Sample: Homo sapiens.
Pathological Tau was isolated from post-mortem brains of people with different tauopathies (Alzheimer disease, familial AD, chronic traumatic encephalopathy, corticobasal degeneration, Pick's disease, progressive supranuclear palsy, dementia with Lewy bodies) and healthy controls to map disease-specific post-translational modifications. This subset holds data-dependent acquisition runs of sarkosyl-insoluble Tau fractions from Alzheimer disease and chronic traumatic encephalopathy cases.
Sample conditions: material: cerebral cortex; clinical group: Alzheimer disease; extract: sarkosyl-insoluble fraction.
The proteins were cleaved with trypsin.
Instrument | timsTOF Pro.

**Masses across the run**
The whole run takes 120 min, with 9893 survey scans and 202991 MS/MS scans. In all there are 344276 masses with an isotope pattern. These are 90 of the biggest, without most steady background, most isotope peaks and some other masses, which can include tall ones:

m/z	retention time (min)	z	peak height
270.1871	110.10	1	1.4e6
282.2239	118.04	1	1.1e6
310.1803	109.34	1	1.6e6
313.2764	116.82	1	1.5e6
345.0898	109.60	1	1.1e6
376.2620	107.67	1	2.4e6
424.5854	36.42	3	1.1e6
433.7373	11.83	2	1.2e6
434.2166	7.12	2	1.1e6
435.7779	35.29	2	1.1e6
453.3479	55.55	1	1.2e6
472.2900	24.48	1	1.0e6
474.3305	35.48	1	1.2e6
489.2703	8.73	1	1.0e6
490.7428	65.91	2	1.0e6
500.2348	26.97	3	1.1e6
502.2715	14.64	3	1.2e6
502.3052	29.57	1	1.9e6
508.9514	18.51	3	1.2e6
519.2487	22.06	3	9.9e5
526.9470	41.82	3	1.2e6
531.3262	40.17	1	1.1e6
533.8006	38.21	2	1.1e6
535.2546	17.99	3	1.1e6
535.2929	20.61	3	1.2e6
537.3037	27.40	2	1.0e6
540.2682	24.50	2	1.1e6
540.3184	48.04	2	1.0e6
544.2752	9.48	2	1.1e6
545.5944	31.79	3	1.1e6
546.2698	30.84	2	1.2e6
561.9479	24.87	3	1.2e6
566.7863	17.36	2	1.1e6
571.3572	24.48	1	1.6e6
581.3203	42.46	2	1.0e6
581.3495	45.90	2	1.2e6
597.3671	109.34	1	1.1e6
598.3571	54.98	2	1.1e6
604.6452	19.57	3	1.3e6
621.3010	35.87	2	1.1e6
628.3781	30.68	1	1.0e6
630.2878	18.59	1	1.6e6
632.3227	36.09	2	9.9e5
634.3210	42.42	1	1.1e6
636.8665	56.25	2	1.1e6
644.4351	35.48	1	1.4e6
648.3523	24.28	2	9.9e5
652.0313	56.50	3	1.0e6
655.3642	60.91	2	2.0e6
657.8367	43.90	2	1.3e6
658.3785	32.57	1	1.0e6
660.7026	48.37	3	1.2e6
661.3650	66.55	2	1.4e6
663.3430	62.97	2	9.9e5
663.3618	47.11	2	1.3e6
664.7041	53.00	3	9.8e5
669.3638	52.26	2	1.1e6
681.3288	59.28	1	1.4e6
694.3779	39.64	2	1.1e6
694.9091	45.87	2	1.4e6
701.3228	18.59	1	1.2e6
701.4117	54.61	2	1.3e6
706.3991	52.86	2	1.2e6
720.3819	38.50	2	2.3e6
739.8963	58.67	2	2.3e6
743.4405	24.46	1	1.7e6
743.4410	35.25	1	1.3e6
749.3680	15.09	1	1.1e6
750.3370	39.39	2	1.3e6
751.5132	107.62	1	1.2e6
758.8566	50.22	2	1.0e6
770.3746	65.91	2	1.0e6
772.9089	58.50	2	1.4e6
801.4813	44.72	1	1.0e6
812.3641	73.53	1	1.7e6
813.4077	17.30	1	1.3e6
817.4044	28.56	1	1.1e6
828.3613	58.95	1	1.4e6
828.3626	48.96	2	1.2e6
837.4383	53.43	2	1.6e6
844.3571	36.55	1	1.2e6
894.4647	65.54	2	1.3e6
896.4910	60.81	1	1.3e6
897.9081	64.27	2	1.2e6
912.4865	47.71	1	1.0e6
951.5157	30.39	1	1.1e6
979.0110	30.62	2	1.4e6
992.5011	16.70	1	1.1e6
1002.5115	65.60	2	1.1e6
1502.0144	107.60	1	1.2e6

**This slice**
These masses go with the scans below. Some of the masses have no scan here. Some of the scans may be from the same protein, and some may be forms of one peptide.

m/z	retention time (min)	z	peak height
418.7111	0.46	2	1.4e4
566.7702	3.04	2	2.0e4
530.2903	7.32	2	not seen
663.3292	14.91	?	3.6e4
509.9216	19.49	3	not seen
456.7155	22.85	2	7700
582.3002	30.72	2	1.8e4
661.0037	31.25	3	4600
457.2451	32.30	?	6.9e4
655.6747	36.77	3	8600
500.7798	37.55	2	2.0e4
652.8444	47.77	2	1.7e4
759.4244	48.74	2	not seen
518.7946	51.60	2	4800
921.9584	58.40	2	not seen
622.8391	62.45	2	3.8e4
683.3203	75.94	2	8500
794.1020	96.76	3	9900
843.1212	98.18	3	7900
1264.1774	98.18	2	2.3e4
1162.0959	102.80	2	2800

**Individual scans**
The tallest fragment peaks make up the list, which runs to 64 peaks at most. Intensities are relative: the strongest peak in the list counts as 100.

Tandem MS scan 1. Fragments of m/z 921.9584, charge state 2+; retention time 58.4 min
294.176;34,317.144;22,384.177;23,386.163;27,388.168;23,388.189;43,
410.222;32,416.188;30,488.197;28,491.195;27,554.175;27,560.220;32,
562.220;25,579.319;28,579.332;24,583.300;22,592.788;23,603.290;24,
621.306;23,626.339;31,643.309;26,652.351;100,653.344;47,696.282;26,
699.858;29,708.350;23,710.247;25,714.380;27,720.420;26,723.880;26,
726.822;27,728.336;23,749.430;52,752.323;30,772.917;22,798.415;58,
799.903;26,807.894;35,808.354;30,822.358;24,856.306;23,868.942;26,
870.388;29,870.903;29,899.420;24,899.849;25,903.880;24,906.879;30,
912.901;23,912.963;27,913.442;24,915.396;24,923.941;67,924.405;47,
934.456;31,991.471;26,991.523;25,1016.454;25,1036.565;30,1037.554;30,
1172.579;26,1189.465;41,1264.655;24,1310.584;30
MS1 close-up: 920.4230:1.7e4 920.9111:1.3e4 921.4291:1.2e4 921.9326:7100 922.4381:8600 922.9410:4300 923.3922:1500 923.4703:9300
Assigned peaks:
579.319 y5
749.430 y7 +GL
1036.565 y10 +SSL
317.144 b4
388.189 b5 +A
562.220 b6 +C(+71.04)
1264.655 y13-NH3
912.963 parent-H2O^2
913.442 parent-NH3^2
Proposed peptide: ASSAAC(+71.04)SSASSLGLGLAYR [0.45]
From: Alpha-internexin (INA, Q16352), if the peptide is right

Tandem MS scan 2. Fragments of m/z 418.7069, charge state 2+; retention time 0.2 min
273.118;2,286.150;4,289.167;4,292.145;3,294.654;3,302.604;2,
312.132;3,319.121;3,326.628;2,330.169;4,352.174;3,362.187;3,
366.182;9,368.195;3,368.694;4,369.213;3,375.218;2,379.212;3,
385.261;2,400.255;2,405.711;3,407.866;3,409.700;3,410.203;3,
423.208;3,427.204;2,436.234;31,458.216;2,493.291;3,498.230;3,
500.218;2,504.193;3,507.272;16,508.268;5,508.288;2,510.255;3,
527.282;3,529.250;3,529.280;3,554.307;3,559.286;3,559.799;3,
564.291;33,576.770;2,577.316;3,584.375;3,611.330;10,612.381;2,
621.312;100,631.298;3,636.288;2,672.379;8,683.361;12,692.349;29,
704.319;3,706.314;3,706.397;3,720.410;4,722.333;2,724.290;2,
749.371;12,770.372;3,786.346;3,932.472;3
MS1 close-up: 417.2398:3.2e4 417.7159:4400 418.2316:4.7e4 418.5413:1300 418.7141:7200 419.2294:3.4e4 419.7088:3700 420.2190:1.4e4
Assigned peaks:
379.212 y3 +GFR
436.234 y4 +G
507.272 y5 +A
564.291 y6 +G
621.312 y7 +G
692.349 y8 +A
749.371 y9 +G
273.118 b4
362.187 y3-NH3
312.132 b5-H2O
409.700 parent-H2O^2
410.203 parent-H2O^2 iso1
Proposed peptide: SGAGGAGGFR [0.99]
From: Alpha-internexin (INA, Q16352)

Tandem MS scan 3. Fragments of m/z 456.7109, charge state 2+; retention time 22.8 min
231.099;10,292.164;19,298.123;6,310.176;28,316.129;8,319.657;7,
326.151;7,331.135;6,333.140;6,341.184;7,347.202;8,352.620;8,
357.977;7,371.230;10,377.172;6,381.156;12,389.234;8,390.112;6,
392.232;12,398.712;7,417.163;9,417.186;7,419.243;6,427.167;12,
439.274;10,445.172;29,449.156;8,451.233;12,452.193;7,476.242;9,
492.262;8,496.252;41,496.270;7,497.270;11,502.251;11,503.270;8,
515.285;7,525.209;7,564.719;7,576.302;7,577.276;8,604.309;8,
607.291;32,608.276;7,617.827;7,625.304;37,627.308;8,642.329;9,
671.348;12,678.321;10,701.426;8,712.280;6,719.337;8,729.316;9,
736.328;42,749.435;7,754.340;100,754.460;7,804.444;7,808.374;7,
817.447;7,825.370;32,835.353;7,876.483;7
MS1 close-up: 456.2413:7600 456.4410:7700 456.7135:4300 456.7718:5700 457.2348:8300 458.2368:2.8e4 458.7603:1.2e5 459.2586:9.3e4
Assigned peaks:
310.176 y2 +YK
496.252 y3 +W
625.304 y4 +E
754.340 y5 +E
825.370 y6 +A
417.163 b4
292.164 y2-H2O
607.291 y4-H2O
608.276 y4-NH3
736.328 y5-H2O
316.129 int(EW)
445.172 int(EEW)
Proposed peptide: SAEEWYK [0.99]
From: Alpha-internexin (INA, Q16352)

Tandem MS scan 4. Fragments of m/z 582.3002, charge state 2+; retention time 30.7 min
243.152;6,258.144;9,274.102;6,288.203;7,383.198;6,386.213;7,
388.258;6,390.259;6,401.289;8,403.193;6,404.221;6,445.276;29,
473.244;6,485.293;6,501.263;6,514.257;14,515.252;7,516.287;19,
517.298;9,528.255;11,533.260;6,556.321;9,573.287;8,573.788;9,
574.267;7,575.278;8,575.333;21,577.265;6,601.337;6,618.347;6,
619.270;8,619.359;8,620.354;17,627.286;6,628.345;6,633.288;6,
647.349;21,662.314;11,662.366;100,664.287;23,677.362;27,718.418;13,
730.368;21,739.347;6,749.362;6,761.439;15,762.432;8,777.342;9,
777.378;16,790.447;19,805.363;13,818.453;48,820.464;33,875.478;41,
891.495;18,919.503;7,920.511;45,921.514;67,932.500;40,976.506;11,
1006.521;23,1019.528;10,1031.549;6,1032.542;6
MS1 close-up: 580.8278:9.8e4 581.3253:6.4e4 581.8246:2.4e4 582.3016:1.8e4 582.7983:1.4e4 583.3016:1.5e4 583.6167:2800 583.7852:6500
Assigned peaks:
288.203 y2 +IR
401.289 y3 +I
575.333 y4 +C(+71.04)
662.366 y5 +S
761.439 y6 +V
818.453 y7 +G
875.478 y8 +G
932.500 y9 +G
1019.528 y10 +S
501.263 y10-H2O^2
573.287 parent-H2O^2
573.788 parent-NH3^2
Proposed peptide: GSSGGGVSC(+71.04)IIR [0.99]
From: Butyrophilin subfamily 3 member A3 (BTN3A3, O00478)

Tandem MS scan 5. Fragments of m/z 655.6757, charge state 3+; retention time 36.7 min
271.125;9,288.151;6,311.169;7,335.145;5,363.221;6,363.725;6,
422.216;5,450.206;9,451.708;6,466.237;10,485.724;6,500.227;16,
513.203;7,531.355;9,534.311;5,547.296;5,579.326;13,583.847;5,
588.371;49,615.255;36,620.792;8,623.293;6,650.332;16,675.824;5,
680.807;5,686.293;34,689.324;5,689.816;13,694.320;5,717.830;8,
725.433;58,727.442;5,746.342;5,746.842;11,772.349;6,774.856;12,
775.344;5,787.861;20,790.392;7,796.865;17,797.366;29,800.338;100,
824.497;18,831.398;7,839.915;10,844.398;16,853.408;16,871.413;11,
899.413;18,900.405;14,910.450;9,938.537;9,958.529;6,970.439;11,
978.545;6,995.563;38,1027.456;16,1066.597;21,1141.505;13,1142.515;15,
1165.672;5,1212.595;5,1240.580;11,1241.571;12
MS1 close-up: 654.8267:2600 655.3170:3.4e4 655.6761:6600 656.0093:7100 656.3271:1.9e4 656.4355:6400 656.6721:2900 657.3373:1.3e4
Assigned peaks:
531.355 y5
588.371 y6 +G
725.433 y7 +H
363.221 y7^2
824.497 y8 +V
938.537 y9 +N
995.563 y10 +G
1066.597 y11 +A
1165.672 y12 +V
288.151 b2 +MR
500.227 b4 +PD
615.255 b5 +D
686.293 b6 +A
800.338 b7 +N
899.413 b8 +V
450.206 b8^2
970.439 b9 +A
485.724 b9^2
1027.456 b10 +G
1141.505 b11 +N
1240.580 b12 +V
620.792 b12^2
689.324 b13^2 +H
717.830 b14^2 +G
746.342 b15^2 +G
796.865 b16^2 +T
853.408 b17^2 +I
978.545 y10-NH3
271.125 b2-NH3
680.807 b13-NH3^2
787.861 b16-H2O^2
844.398 b17-H2O^2
871.413 a8
797.366 b16^2 iso1
1142.515 b11 iso1
Proposed peptide: MRPDDANVAGNVHGGTILK [0.99]
From: Cytosolic acyl coenzyme A thioester hydrolase (ACOT7, O00154)

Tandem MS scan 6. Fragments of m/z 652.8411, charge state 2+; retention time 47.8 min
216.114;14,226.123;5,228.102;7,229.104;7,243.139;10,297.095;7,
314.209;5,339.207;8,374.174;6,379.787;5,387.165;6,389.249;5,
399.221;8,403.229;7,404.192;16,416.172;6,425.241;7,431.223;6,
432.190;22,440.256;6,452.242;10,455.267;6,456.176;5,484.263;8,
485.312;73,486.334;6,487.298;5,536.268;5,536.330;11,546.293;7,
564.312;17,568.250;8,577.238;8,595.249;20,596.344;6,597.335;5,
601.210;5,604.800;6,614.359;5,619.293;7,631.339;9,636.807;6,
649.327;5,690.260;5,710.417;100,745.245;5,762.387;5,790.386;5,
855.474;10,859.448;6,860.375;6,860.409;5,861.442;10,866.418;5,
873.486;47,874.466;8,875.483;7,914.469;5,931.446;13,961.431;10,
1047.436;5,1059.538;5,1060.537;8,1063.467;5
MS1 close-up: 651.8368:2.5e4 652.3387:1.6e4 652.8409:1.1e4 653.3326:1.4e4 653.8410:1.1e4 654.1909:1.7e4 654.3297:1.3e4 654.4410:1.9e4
Assigned peaks:
485.312 y4
710.417 y6 +PQ
873.486 y7 +Y
432.190 b4
595.249 b5 +Y
596.344 y5-NH3
228.102 b3-H2O
577.238 b5-H2O
404.192 a4
564.312 int(PQPQI)
Proposed peptide: STGWYPQPQIK [0.90]
From: Butyrophilin subfamily 3 member A3 (BTN3A3, O00478)

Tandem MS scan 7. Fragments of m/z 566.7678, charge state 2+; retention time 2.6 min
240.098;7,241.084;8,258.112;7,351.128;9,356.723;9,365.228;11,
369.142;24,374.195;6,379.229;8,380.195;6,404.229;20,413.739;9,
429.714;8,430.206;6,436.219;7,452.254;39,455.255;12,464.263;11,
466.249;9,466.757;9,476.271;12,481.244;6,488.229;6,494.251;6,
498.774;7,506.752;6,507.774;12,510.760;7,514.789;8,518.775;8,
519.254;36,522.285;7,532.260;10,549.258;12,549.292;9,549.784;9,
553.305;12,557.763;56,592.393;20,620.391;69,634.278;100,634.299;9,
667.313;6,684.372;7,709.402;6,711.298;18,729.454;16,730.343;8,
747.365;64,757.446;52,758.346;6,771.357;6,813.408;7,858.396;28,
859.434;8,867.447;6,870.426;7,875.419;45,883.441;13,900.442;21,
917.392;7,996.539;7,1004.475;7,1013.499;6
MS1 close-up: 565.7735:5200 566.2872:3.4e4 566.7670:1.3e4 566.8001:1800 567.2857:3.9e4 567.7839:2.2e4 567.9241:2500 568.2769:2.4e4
Assigned peaks:
747.365 y6
875.419 y7 +Q
1004.475 y8 +E
258.112 b2 +QE
730.343 y6-NH3
858.396 y7-NH3
240.098 b2-H2O
241.084 b2-NH3
369.142 b3-NH3
557.763 parent-H2O^2
Proposed peptide: QEQEEEGRK [0.55]
From: Cytosolic acyl coenzyme A thioester hydrolase (ACOT7, O00154), if the peptide is right

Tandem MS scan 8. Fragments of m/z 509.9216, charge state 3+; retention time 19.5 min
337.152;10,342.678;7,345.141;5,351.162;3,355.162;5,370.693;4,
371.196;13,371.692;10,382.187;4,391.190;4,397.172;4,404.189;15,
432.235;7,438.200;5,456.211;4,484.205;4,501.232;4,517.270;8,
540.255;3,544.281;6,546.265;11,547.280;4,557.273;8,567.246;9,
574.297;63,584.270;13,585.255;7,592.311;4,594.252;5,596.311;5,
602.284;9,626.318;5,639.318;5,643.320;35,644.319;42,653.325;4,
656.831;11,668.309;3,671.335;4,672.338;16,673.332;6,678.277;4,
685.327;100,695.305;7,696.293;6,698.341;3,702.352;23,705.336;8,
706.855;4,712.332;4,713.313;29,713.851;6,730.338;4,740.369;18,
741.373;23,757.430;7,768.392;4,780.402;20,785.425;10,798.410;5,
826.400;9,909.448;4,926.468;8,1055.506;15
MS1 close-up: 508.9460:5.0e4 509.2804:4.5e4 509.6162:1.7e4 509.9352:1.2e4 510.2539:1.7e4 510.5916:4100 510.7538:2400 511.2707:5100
Assigned peaks:
404.189 y3 +NDR
517.270 y4 +L
574.297 y5 +G
685.327 y6 +Q(-17.03)
798.410 y7 +L
926.468 y8 +Q
1055.506 y9 +E
592.311 y10^2 +K
656.831 y11^2 +E
713.851 y12^2 +N
345.141 b3 +TNE
602.284 b5 +KE
730.338 b6 +Q
557.273 y5-NH3
668.309 y6-NH3
780.402 y7-H2O
391.190 y7-NH3^2
909.448 y8-NH3
705.336 y12-NH3^2
456.211 b4-NH3
584.270 b5-H2O
585.255 b5-NH3
712.332 b6-H2O
713.313 b6-NH3
826.400 b7-NH3
371.196 int(EQL)
501.232 int(NEKE)
Proposed peptide: TNEKEQLQ(-17.03)GLNDR [0.35]; TNEKEQ(-17.03)LQGLNDR [0.35]
Positional isomers that this scan does not fully resolve.
From: Alpha-internexin (INA, Q16352), if the peptide is right

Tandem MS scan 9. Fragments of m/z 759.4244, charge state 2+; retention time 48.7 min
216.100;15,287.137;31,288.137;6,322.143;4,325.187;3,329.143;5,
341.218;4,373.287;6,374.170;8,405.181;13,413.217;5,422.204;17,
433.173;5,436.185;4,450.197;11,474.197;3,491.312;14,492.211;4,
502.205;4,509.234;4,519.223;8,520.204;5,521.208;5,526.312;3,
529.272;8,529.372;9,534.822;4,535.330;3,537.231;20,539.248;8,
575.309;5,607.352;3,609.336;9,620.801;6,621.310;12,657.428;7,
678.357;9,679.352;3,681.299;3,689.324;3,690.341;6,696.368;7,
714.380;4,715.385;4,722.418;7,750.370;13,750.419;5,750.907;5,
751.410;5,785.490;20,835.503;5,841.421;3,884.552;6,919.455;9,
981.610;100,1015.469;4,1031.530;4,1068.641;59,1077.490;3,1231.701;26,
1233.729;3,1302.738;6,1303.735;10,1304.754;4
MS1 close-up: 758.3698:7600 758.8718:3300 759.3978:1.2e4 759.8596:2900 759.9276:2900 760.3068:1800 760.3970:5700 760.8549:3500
Assigned peaks:
373.287 y3 +IIK
529.372 y5 +GV
657.428 y6 +Q
785.490 y7 +Q
884.552 y8 +V
981.610 y9 +P
491.312 y9^2
1068.641 y10 +S
534.822 y10^2
1231.701 y11 +Y
1302.738 y12 +A
216.100 b2 +TN
287.137 b3 +A
450.197 b4 +Y
537.231 b5 +S
526.312 y10-NH3^2
607.352 y11-H2O^2
433.173 b4-NH3
519.223 b5-H2O
520.204 b5-NH3
422.204 a4
509.234 a5
750.419 parent-H2O^2
750.907 parent-NH3^2
322.143 int(AYS)
325.187 int(PVQ)
413.217 int(VQQG)
436.185 int(NAYS)
609.336 int(PVQQGV)
751.410 parent-NH3^2 iso1
Proposed peptide: TNAYSPVQQGVIIK [0.99]
From: PiggyBac transposable element-derived protein 5 (PGBD5, Q8N414)

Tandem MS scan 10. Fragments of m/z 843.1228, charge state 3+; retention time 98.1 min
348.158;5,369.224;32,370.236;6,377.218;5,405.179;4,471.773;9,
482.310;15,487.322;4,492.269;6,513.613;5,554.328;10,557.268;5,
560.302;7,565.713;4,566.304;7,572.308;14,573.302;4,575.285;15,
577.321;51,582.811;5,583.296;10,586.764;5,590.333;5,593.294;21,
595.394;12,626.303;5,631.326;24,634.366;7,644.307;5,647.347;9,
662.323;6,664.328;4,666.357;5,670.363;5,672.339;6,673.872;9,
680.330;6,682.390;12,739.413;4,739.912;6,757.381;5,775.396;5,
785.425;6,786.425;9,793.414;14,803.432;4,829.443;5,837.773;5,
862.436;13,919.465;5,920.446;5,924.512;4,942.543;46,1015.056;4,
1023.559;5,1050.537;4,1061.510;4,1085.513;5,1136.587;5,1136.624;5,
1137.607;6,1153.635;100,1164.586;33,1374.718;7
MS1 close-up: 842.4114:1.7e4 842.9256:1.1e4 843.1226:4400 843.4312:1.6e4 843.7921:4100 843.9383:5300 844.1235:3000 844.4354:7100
Assigned peaks:
369.224 y3 +PPR
482.310 y4 +L
595.394 y5 +L
942.543 y8 +PSY
471.773 y8^2
1153.635 y10 +PN
577.321 y10^2
682.390 y12^2 +PL
739.413 y13^2 +N
924.512 y17^2
593.294 b6
680.330 b7 +S
793.414 b8 +I
1050.537 b11 +SGL
1164.586 b12 +N
1374.718 b14 +PL
1136.624 y10-NH3
673.872 y12-NH3^2
405.179 b4-H2O
575.285 b6-H2O
662.323 b7-H2O
775.396 b8-H2O
862.436 b9-H2O
919.465 b10-H2O
1136.587 a12
348.158 int(PSY)
672.339 int(PNPSYL)
739.912 y13^2 iso1
Proposed peptide: FSTSGLSISGLNPLPNPSYLLPPR [0.90]
From: Alpha-internexin (INA, Q16352)

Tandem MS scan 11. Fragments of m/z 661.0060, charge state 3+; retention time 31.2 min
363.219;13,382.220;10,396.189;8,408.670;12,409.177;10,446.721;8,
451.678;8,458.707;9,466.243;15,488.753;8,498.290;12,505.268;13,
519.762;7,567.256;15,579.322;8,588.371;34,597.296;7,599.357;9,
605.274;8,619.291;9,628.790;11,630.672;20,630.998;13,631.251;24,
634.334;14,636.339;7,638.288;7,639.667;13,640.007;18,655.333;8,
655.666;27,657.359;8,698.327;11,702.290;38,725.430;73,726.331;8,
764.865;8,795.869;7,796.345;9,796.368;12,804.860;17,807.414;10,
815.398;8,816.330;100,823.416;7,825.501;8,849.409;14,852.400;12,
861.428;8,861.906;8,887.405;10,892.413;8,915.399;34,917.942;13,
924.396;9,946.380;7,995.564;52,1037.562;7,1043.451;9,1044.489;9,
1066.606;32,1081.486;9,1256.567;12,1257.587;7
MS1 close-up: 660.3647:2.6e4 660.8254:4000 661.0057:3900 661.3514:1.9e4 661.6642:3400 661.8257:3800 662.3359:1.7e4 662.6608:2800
Relative to scan 5, the neutral mass is about 15.99 Da heavier. Recurring here: that scan's y6, y7, y7^2, y10 and y11. Moved by the same mass: scan 5's b5 to 631.251, b6 to 702.290, b7 to 816.330, b8 to 915.399, b10 to 1043.451.
Assigned peaks:
588.371 y6
725.430 y7 +H
363.219 y7^2
995.564 y10 +GNV
498.290 y10^2
1066.606 y11 +A
631.251 b5
702.290 b6 +A
816.330 b7 +N
408.670 b7^2
915.399 b8 +V
1043.451 b10 +AG
1256.567 b12 +NV
628.790 b12^2
804.860 b16^2
917.942 b18^2 +IL
567.256 b5-CH4SO
638.288 b6-CH4SO
796.345 b16-NH3^2
852.400 b17-H2O^2
887.405 a8
639.667 parent-CH4SO^3
655.333 parent-NH3^3
640.007 parent-CH4SO^3 iso1
Proposed peptide: M(+15.99)RPDDANVAGNVHGGTILK [0.85]; MRP(+15.99)DDANVAGNVHGGTILK [0.10]
Positional isomers that this scan does not fully resolve.
From: Cytosolic acyl coenzyme A thioester hydrolase (ACOT7, O00154)

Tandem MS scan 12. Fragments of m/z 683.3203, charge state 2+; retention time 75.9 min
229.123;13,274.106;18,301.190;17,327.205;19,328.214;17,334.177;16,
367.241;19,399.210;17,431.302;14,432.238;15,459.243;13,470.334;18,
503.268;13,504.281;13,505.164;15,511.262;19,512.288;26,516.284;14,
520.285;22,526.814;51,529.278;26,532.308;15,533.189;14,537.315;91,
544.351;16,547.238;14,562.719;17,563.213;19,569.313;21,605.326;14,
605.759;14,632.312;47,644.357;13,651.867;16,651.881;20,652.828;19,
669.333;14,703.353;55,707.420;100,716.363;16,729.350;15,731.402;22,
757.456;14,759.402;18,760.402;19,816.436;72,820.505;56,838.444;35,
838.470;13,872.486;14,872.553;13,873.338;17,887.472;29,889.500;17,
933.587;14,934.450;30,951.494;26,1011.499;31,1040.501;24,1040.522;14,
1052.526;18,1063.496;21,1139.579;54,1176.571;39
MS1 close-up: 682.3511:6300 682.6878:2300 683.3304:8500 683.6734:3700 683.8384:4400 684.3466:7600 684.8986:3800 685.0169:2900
Assigned peaks:
934.450 y8
1063.496 y9 +E
1176.571 y10 +L
Proposed peptide: (+42.01)-M(+15.99)LEEDMEVAIK [0.90]
From: Ras-related protein Rab-23 (RAB23, Q9ULC3)
Likely also present: NLVDSYMAIVNK, charge 2, m/z 683.86; its peaks: b3 327.205, y7 838.444, y9 1040.501, y10 1139.579

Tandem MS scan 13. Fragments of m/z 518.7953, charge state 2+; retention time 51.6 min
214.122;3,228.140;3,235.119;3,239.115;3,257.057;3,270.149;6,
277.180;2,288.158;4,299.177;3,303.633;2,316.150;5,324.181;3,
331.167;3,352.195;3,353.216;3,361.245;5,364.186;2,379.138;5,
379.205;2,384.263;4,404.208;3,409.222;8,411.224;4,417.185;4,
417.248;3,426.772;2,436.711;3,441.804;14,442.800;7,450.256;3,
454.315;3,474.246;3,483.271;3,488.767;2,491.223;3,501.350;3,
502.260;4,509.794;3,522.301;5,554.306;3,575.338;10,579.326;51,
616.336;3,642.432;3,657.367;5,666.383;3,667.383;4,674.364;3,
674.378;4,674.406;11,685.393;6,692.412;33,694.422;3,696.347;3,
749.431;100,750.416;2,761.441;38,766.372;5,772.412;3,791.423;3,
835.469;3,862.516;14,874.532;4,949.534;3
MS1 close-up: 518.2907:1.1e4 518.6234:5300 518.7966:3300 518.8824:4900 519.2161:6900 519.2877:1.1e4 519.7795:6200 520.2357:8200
Assigned peaks:
409.222 y3 +AYR
522.301 y4 +L
579.326 y5 +G
692.412 y6 +L
749.431 y7 +G
862.516 y8 +L
949.534 y9 +S
288.158 b3 +SSL
270.149 b3-H2O
509.794 parent-H2O^2
Proposed peptide: SSLGLGLAYR [0.99]
From: Alpha-internexin (INA, Q16352)

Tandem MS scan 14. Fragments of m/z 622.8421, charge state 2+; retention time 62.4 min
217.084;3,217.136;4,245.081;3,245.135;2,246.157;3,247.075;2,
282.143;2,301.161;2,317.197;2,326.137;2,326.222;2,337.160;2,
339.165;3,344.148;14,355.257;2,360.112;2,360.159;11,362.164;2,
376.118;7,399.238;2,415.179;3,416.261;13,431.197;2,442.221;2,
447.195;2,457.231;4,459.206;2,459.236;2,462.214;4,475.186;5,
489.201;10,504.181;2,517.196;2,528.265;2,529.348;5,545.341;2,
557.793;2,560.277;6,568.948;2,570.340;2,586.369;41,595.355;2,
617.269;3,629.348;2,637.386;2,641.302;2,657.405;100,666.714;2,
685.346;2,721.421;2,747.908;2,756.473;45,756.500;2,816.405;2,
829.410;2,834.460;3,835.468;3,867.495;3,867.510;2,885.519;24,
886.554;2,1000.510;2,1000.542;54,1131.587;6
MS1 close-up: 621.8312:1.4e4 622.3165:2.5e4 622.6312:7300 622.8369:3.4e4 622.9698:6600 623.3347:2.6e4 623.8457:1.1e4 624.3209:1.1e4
Assigned peaks:
246.157 y2 +AR
317.197 y3 +A
416.261 y4 +V
529.348 y5 +I
586.369 y6 +G
657.405 y7 +A
756.473 y8 +V
885.519 y9 +E
1000.542 y10 +D
1131.587 y11 +M
245.135 b2 +LM
360.159 b3 +D
489.201 b4 +E
829.410 b8
399.238 y4-NH3
867.510 y9-H2O
641.302 b6-H2O
217.136 a2
247.075 int(MD)
326.137 int(DEV-H2O)
344.148 int(DEV)
376.118 int(MDE)
475.186 int(MDEV)
Proposed peptide: LMDEVAGIVAAR [0.99]
From: Cytosolic acyl coenzyme A thioester hydrolase (ACOT7, O00154)

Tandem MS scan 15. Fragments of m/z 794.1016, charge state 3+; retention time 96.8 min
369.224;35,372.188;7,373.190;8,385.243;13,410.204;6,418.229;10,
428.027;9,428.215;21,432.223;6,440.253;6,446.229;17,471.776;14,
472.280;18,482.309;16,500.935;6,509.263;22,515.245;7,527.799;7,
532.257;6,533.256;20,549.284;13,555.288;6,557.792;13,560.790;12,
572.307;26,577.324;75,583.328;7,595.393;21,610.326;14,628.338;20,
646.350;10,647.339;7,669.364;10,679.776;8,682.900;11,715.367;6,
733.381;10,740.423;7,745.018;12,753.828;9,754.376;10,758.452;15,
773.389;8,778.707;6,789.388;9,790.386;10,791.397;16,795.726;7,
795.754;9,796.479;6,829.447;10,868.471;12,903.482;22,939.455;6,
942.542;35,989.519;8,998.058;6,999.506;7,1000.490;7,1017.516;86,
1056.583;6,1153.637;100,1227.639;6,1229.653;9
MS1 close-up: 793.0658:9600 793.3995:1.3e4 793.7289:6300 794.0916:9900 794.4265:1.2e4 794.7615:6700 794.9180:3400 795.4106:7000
Relative to scan 10, the neutral mass is about 147.06 Da lighter. Shared peaks include that scan's y3, y4, y5, y8, y8^2, y10 and y10^2. Moved by the same mass: that scan's b6 to 446.229 (b5 here), b7 to 533.256 (b6 here), b8 to 646.350 (b7 here), b11 to 903.482 (b10 here), b12 to 1017.516 (b11 here).
Assigned peaks:
369.224 y3 +PPR
482.309 y4 +L
595.393 y5 +L
758.452 y6 +Y
942.542 y8 +PS
471.776 y8^2
1056.583 y9 +N
1153.637 y10 +P
577.324 y10^2
446.229 b5
533.256 b6 +S
646.350 b7 +I
733.381 b8 +S
790.386 b9 +G
903.482 b10 +L
1017.516 b11 +N
1227.639 b13 +PL
428.215 b5-H2O
515.245 b6-H2O
628.338 b7-H2O
715.367 b8-H2O
999.506 b11-H2O
1000.490 b11-NH3
418.229 a5
372.188 int(SGLN)
Proposed peptide: STSGLSISGLNPLPNPSYLLPPR [0.99]
From: Alpha-internexin (INA, Q16352)

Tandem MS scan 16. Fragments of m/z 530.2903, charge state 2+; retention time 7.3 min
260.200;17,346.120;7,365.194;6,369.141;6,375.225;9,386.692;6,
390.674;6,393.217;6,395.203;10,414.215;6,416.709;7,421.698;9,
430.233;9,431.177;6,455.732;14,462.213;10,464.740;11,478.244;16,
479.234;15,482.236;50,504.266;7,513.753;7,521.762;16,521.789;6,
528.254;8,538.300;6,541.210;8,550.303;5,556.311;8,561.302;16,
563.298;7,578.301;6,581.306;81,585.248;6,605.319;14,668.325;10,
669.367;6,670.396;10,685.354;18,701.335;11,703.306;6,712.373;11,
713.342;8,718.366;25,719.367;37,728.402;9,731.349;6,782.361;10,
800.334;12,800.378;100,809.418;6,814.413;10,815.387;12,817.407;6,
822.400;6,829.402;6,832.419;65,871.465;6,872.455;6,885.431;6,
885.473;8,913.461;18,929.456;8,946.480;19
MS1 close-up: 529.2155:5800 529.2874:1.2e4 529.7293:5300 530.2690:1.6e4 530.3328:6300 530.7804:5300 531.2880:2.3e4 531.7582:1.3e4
Assigned peaks:
260.200 y2 +LK
375.225 y3 +D
504.266 y4 +E
605.319 y5 +T
556.311 b6
685.354 b7 +E
800.378 b8 +D
913.461 b9 +L
871.465 y8-H2O
538.300 b6-H2O
668.325 b7-NH3
782.361 b8-H2O
885.473 a9
Proposed peptide: AVQVGTEDLK [0.70]
From: G-protein-signaling modulator 1 (GPSM1, Q86YR5) (or a close relative), if the peptide is right

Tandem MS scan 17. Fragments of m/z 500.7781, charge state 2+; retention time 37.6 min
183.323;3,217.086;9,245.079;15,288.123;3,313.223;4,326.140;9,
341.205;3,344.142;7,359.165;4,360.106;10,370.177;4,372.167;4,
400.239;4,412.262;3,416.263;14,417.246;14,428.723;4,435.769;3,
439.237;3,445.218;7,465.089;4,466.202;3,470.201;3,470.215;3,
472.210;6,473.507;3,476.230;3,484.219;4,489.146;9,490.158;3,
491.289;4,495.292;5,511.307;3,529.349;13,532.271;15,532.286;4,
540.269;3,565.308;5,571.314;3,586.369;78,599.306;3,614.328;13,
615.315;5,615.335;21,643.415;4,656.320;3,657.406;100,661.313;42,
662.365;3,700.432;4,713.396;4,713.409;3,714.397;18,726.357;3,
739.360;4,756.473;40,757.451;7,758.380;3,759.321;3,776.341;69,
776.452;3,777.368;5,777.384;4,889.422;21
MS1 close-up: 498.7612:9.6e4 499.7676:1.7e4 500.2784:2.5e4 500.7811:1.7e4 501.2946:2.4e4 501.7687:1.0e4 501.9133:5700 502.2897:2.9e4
Compared with scan 14, this peptide measures about 244.13 Da lighter. Shared peaks include that scan's y4, y5, y6, y7 and y8. Moved by the same mass: scan 14's b4 to 245.079 (b2 here).
Assigned peaks:
416.263 y4
529.349 y5 +I
586.369 y6 +G
657.406 y7 +A
756.473 y8 +V
245.079 b2 +DE
344.142 b3 +V
472.210 b5 +AG
326.140 b3-H2O
Proposed peptide: DEVAGIVAAR [0.99]
From: Cytosolic acyl coenzyme A thioester hydrolase (ACOT7, O00154)

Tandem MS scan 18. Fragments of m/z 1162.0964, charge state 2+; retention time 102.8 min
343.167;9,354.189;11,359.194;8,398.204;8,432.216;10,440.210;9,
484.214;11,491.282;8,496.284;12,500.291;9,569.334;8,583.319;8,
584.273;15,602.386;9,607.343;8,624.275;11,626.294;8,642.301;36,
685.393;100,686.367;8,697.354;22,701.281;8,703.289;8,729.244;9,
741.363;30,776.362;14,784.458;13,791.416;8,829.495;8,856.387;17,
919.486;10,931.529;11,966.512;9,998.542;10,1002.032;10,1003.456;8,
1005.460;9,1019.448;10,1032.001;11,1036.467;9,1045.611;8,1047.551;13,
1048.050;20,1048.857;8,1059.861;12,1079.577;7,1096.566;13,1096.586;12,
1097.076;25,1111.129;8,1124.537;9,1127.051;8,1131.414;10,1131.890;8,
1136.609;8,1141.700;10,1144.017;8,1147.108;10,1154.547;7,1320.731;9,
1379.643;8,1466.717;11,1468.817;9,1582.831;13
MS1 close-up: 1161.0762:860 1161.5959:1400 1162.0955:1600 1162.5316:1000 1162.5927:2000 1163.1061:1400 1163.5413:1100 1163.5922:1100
Assigned peaks:
685.393 y6
784.458 y7 +V
931.529 y8 +F
1320.731 y11 +FQ(+0.98)L
1582.831 y13 +DF
1048.050 y19^2
1096.566 y20^2 +P
484.214 b5
642.301 b7 +SA
741.363 b8 +V
856.387 b9 +D
1003.456 b10 +F
624.275 b7-H2O
1097.076 y20^2 iso1
Proposed peptide: MPPSASAVDFFQ(+0.98)LFVPDNVLK [0.90]
From: PiggyBac transposable element-derived protein 5 (PGBD5, Q8N414)

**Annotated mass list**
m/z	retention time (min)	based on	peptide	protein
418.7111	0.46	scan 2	SGAGGAGGFR	INA
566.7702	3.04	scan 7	QEQEEEGRK (uncertain)	ACOT7, if the peptide is right
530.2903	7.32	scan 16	AVQVGTEDLK (uncertain)	GPSM1 (or a close relative), if the peptide is right
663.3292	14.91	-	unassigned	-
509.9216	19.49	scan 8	TNEKEQLQ(-17.03)GLNDR (only a guess)	INA, if the peptide is right
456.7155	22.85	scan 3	SAEEWYK	INA
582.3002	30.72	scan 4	GSSGGGVSC(+71.04)IIR	BTN3A3
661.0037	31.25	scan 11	M(+15.99)RPDDANVAGNVHGGTILK (site uncertain)	ACOT7
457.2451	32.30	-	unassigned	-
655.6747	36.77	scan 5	MRPDDANVAGNVHGGTILK	ACOT7
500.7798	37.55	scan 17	DEVAGIVAAR	ACOT7
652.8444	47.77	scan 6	STGWYPQPQIK	BTN3A3
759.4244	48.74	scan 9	TNAYSPVQQGVIIK	PGBD5
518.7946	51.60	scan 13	SSLGLGLAYR	INA
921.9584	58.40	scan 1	ASSAAC(+71.04)SSASSLGLGLAYR (only a guess)	INA, if the peptide is right
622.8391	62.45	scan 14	LMDEVAGIVAAR	ACOT7
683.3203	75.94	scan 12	(+42.01)-M(+15.99)LEEDMEVAIK	RAB23
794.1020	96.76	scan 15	STSGLSISGLNPLPNPSYLLPPR	INA
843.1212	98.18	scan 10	FSTSGLSISGLNPLPNPSYLLPPR	INA
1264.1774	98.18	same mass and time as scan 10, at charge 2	FSTSGLSISGLNPLPNPSYLLPPR	INA
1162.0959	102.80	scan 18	MPPSASAVDFFQ(+0.98)LFVPDNVLK	PGBD5

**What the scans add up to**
- Scans 2, 3, 10, 13 and 15: 5 peptides of Alpha-internexin (INA, Q16352). These scans cover residues 30-39, 58-67, 282-288 and 407-430 of its 499 residues. Scans 1 and 8 may belong here too.
- Scans 4 and 6: 2 peptides of Butyrophilin subfamily 3 member A3 (BTN3A3, O00478). These scans cover residues 168-178 and 212-223 of its 584 residues.
- Scans 5, 11, 14 and 17: 3 peptides of Cytosolic acyl coenzyme A thioester hydrolase (ACOT7, O00154). These scans cover residues 60-78 and 253-264 of its 380 residues. Scan 7 may belong here too.
- Scans 9 and 18: 2 peptides of PiggyBac transposable element-derived protein 5 (PGBD5, Q8N414). These scans cover residues 116-136 and 416-429 of its 524 residues.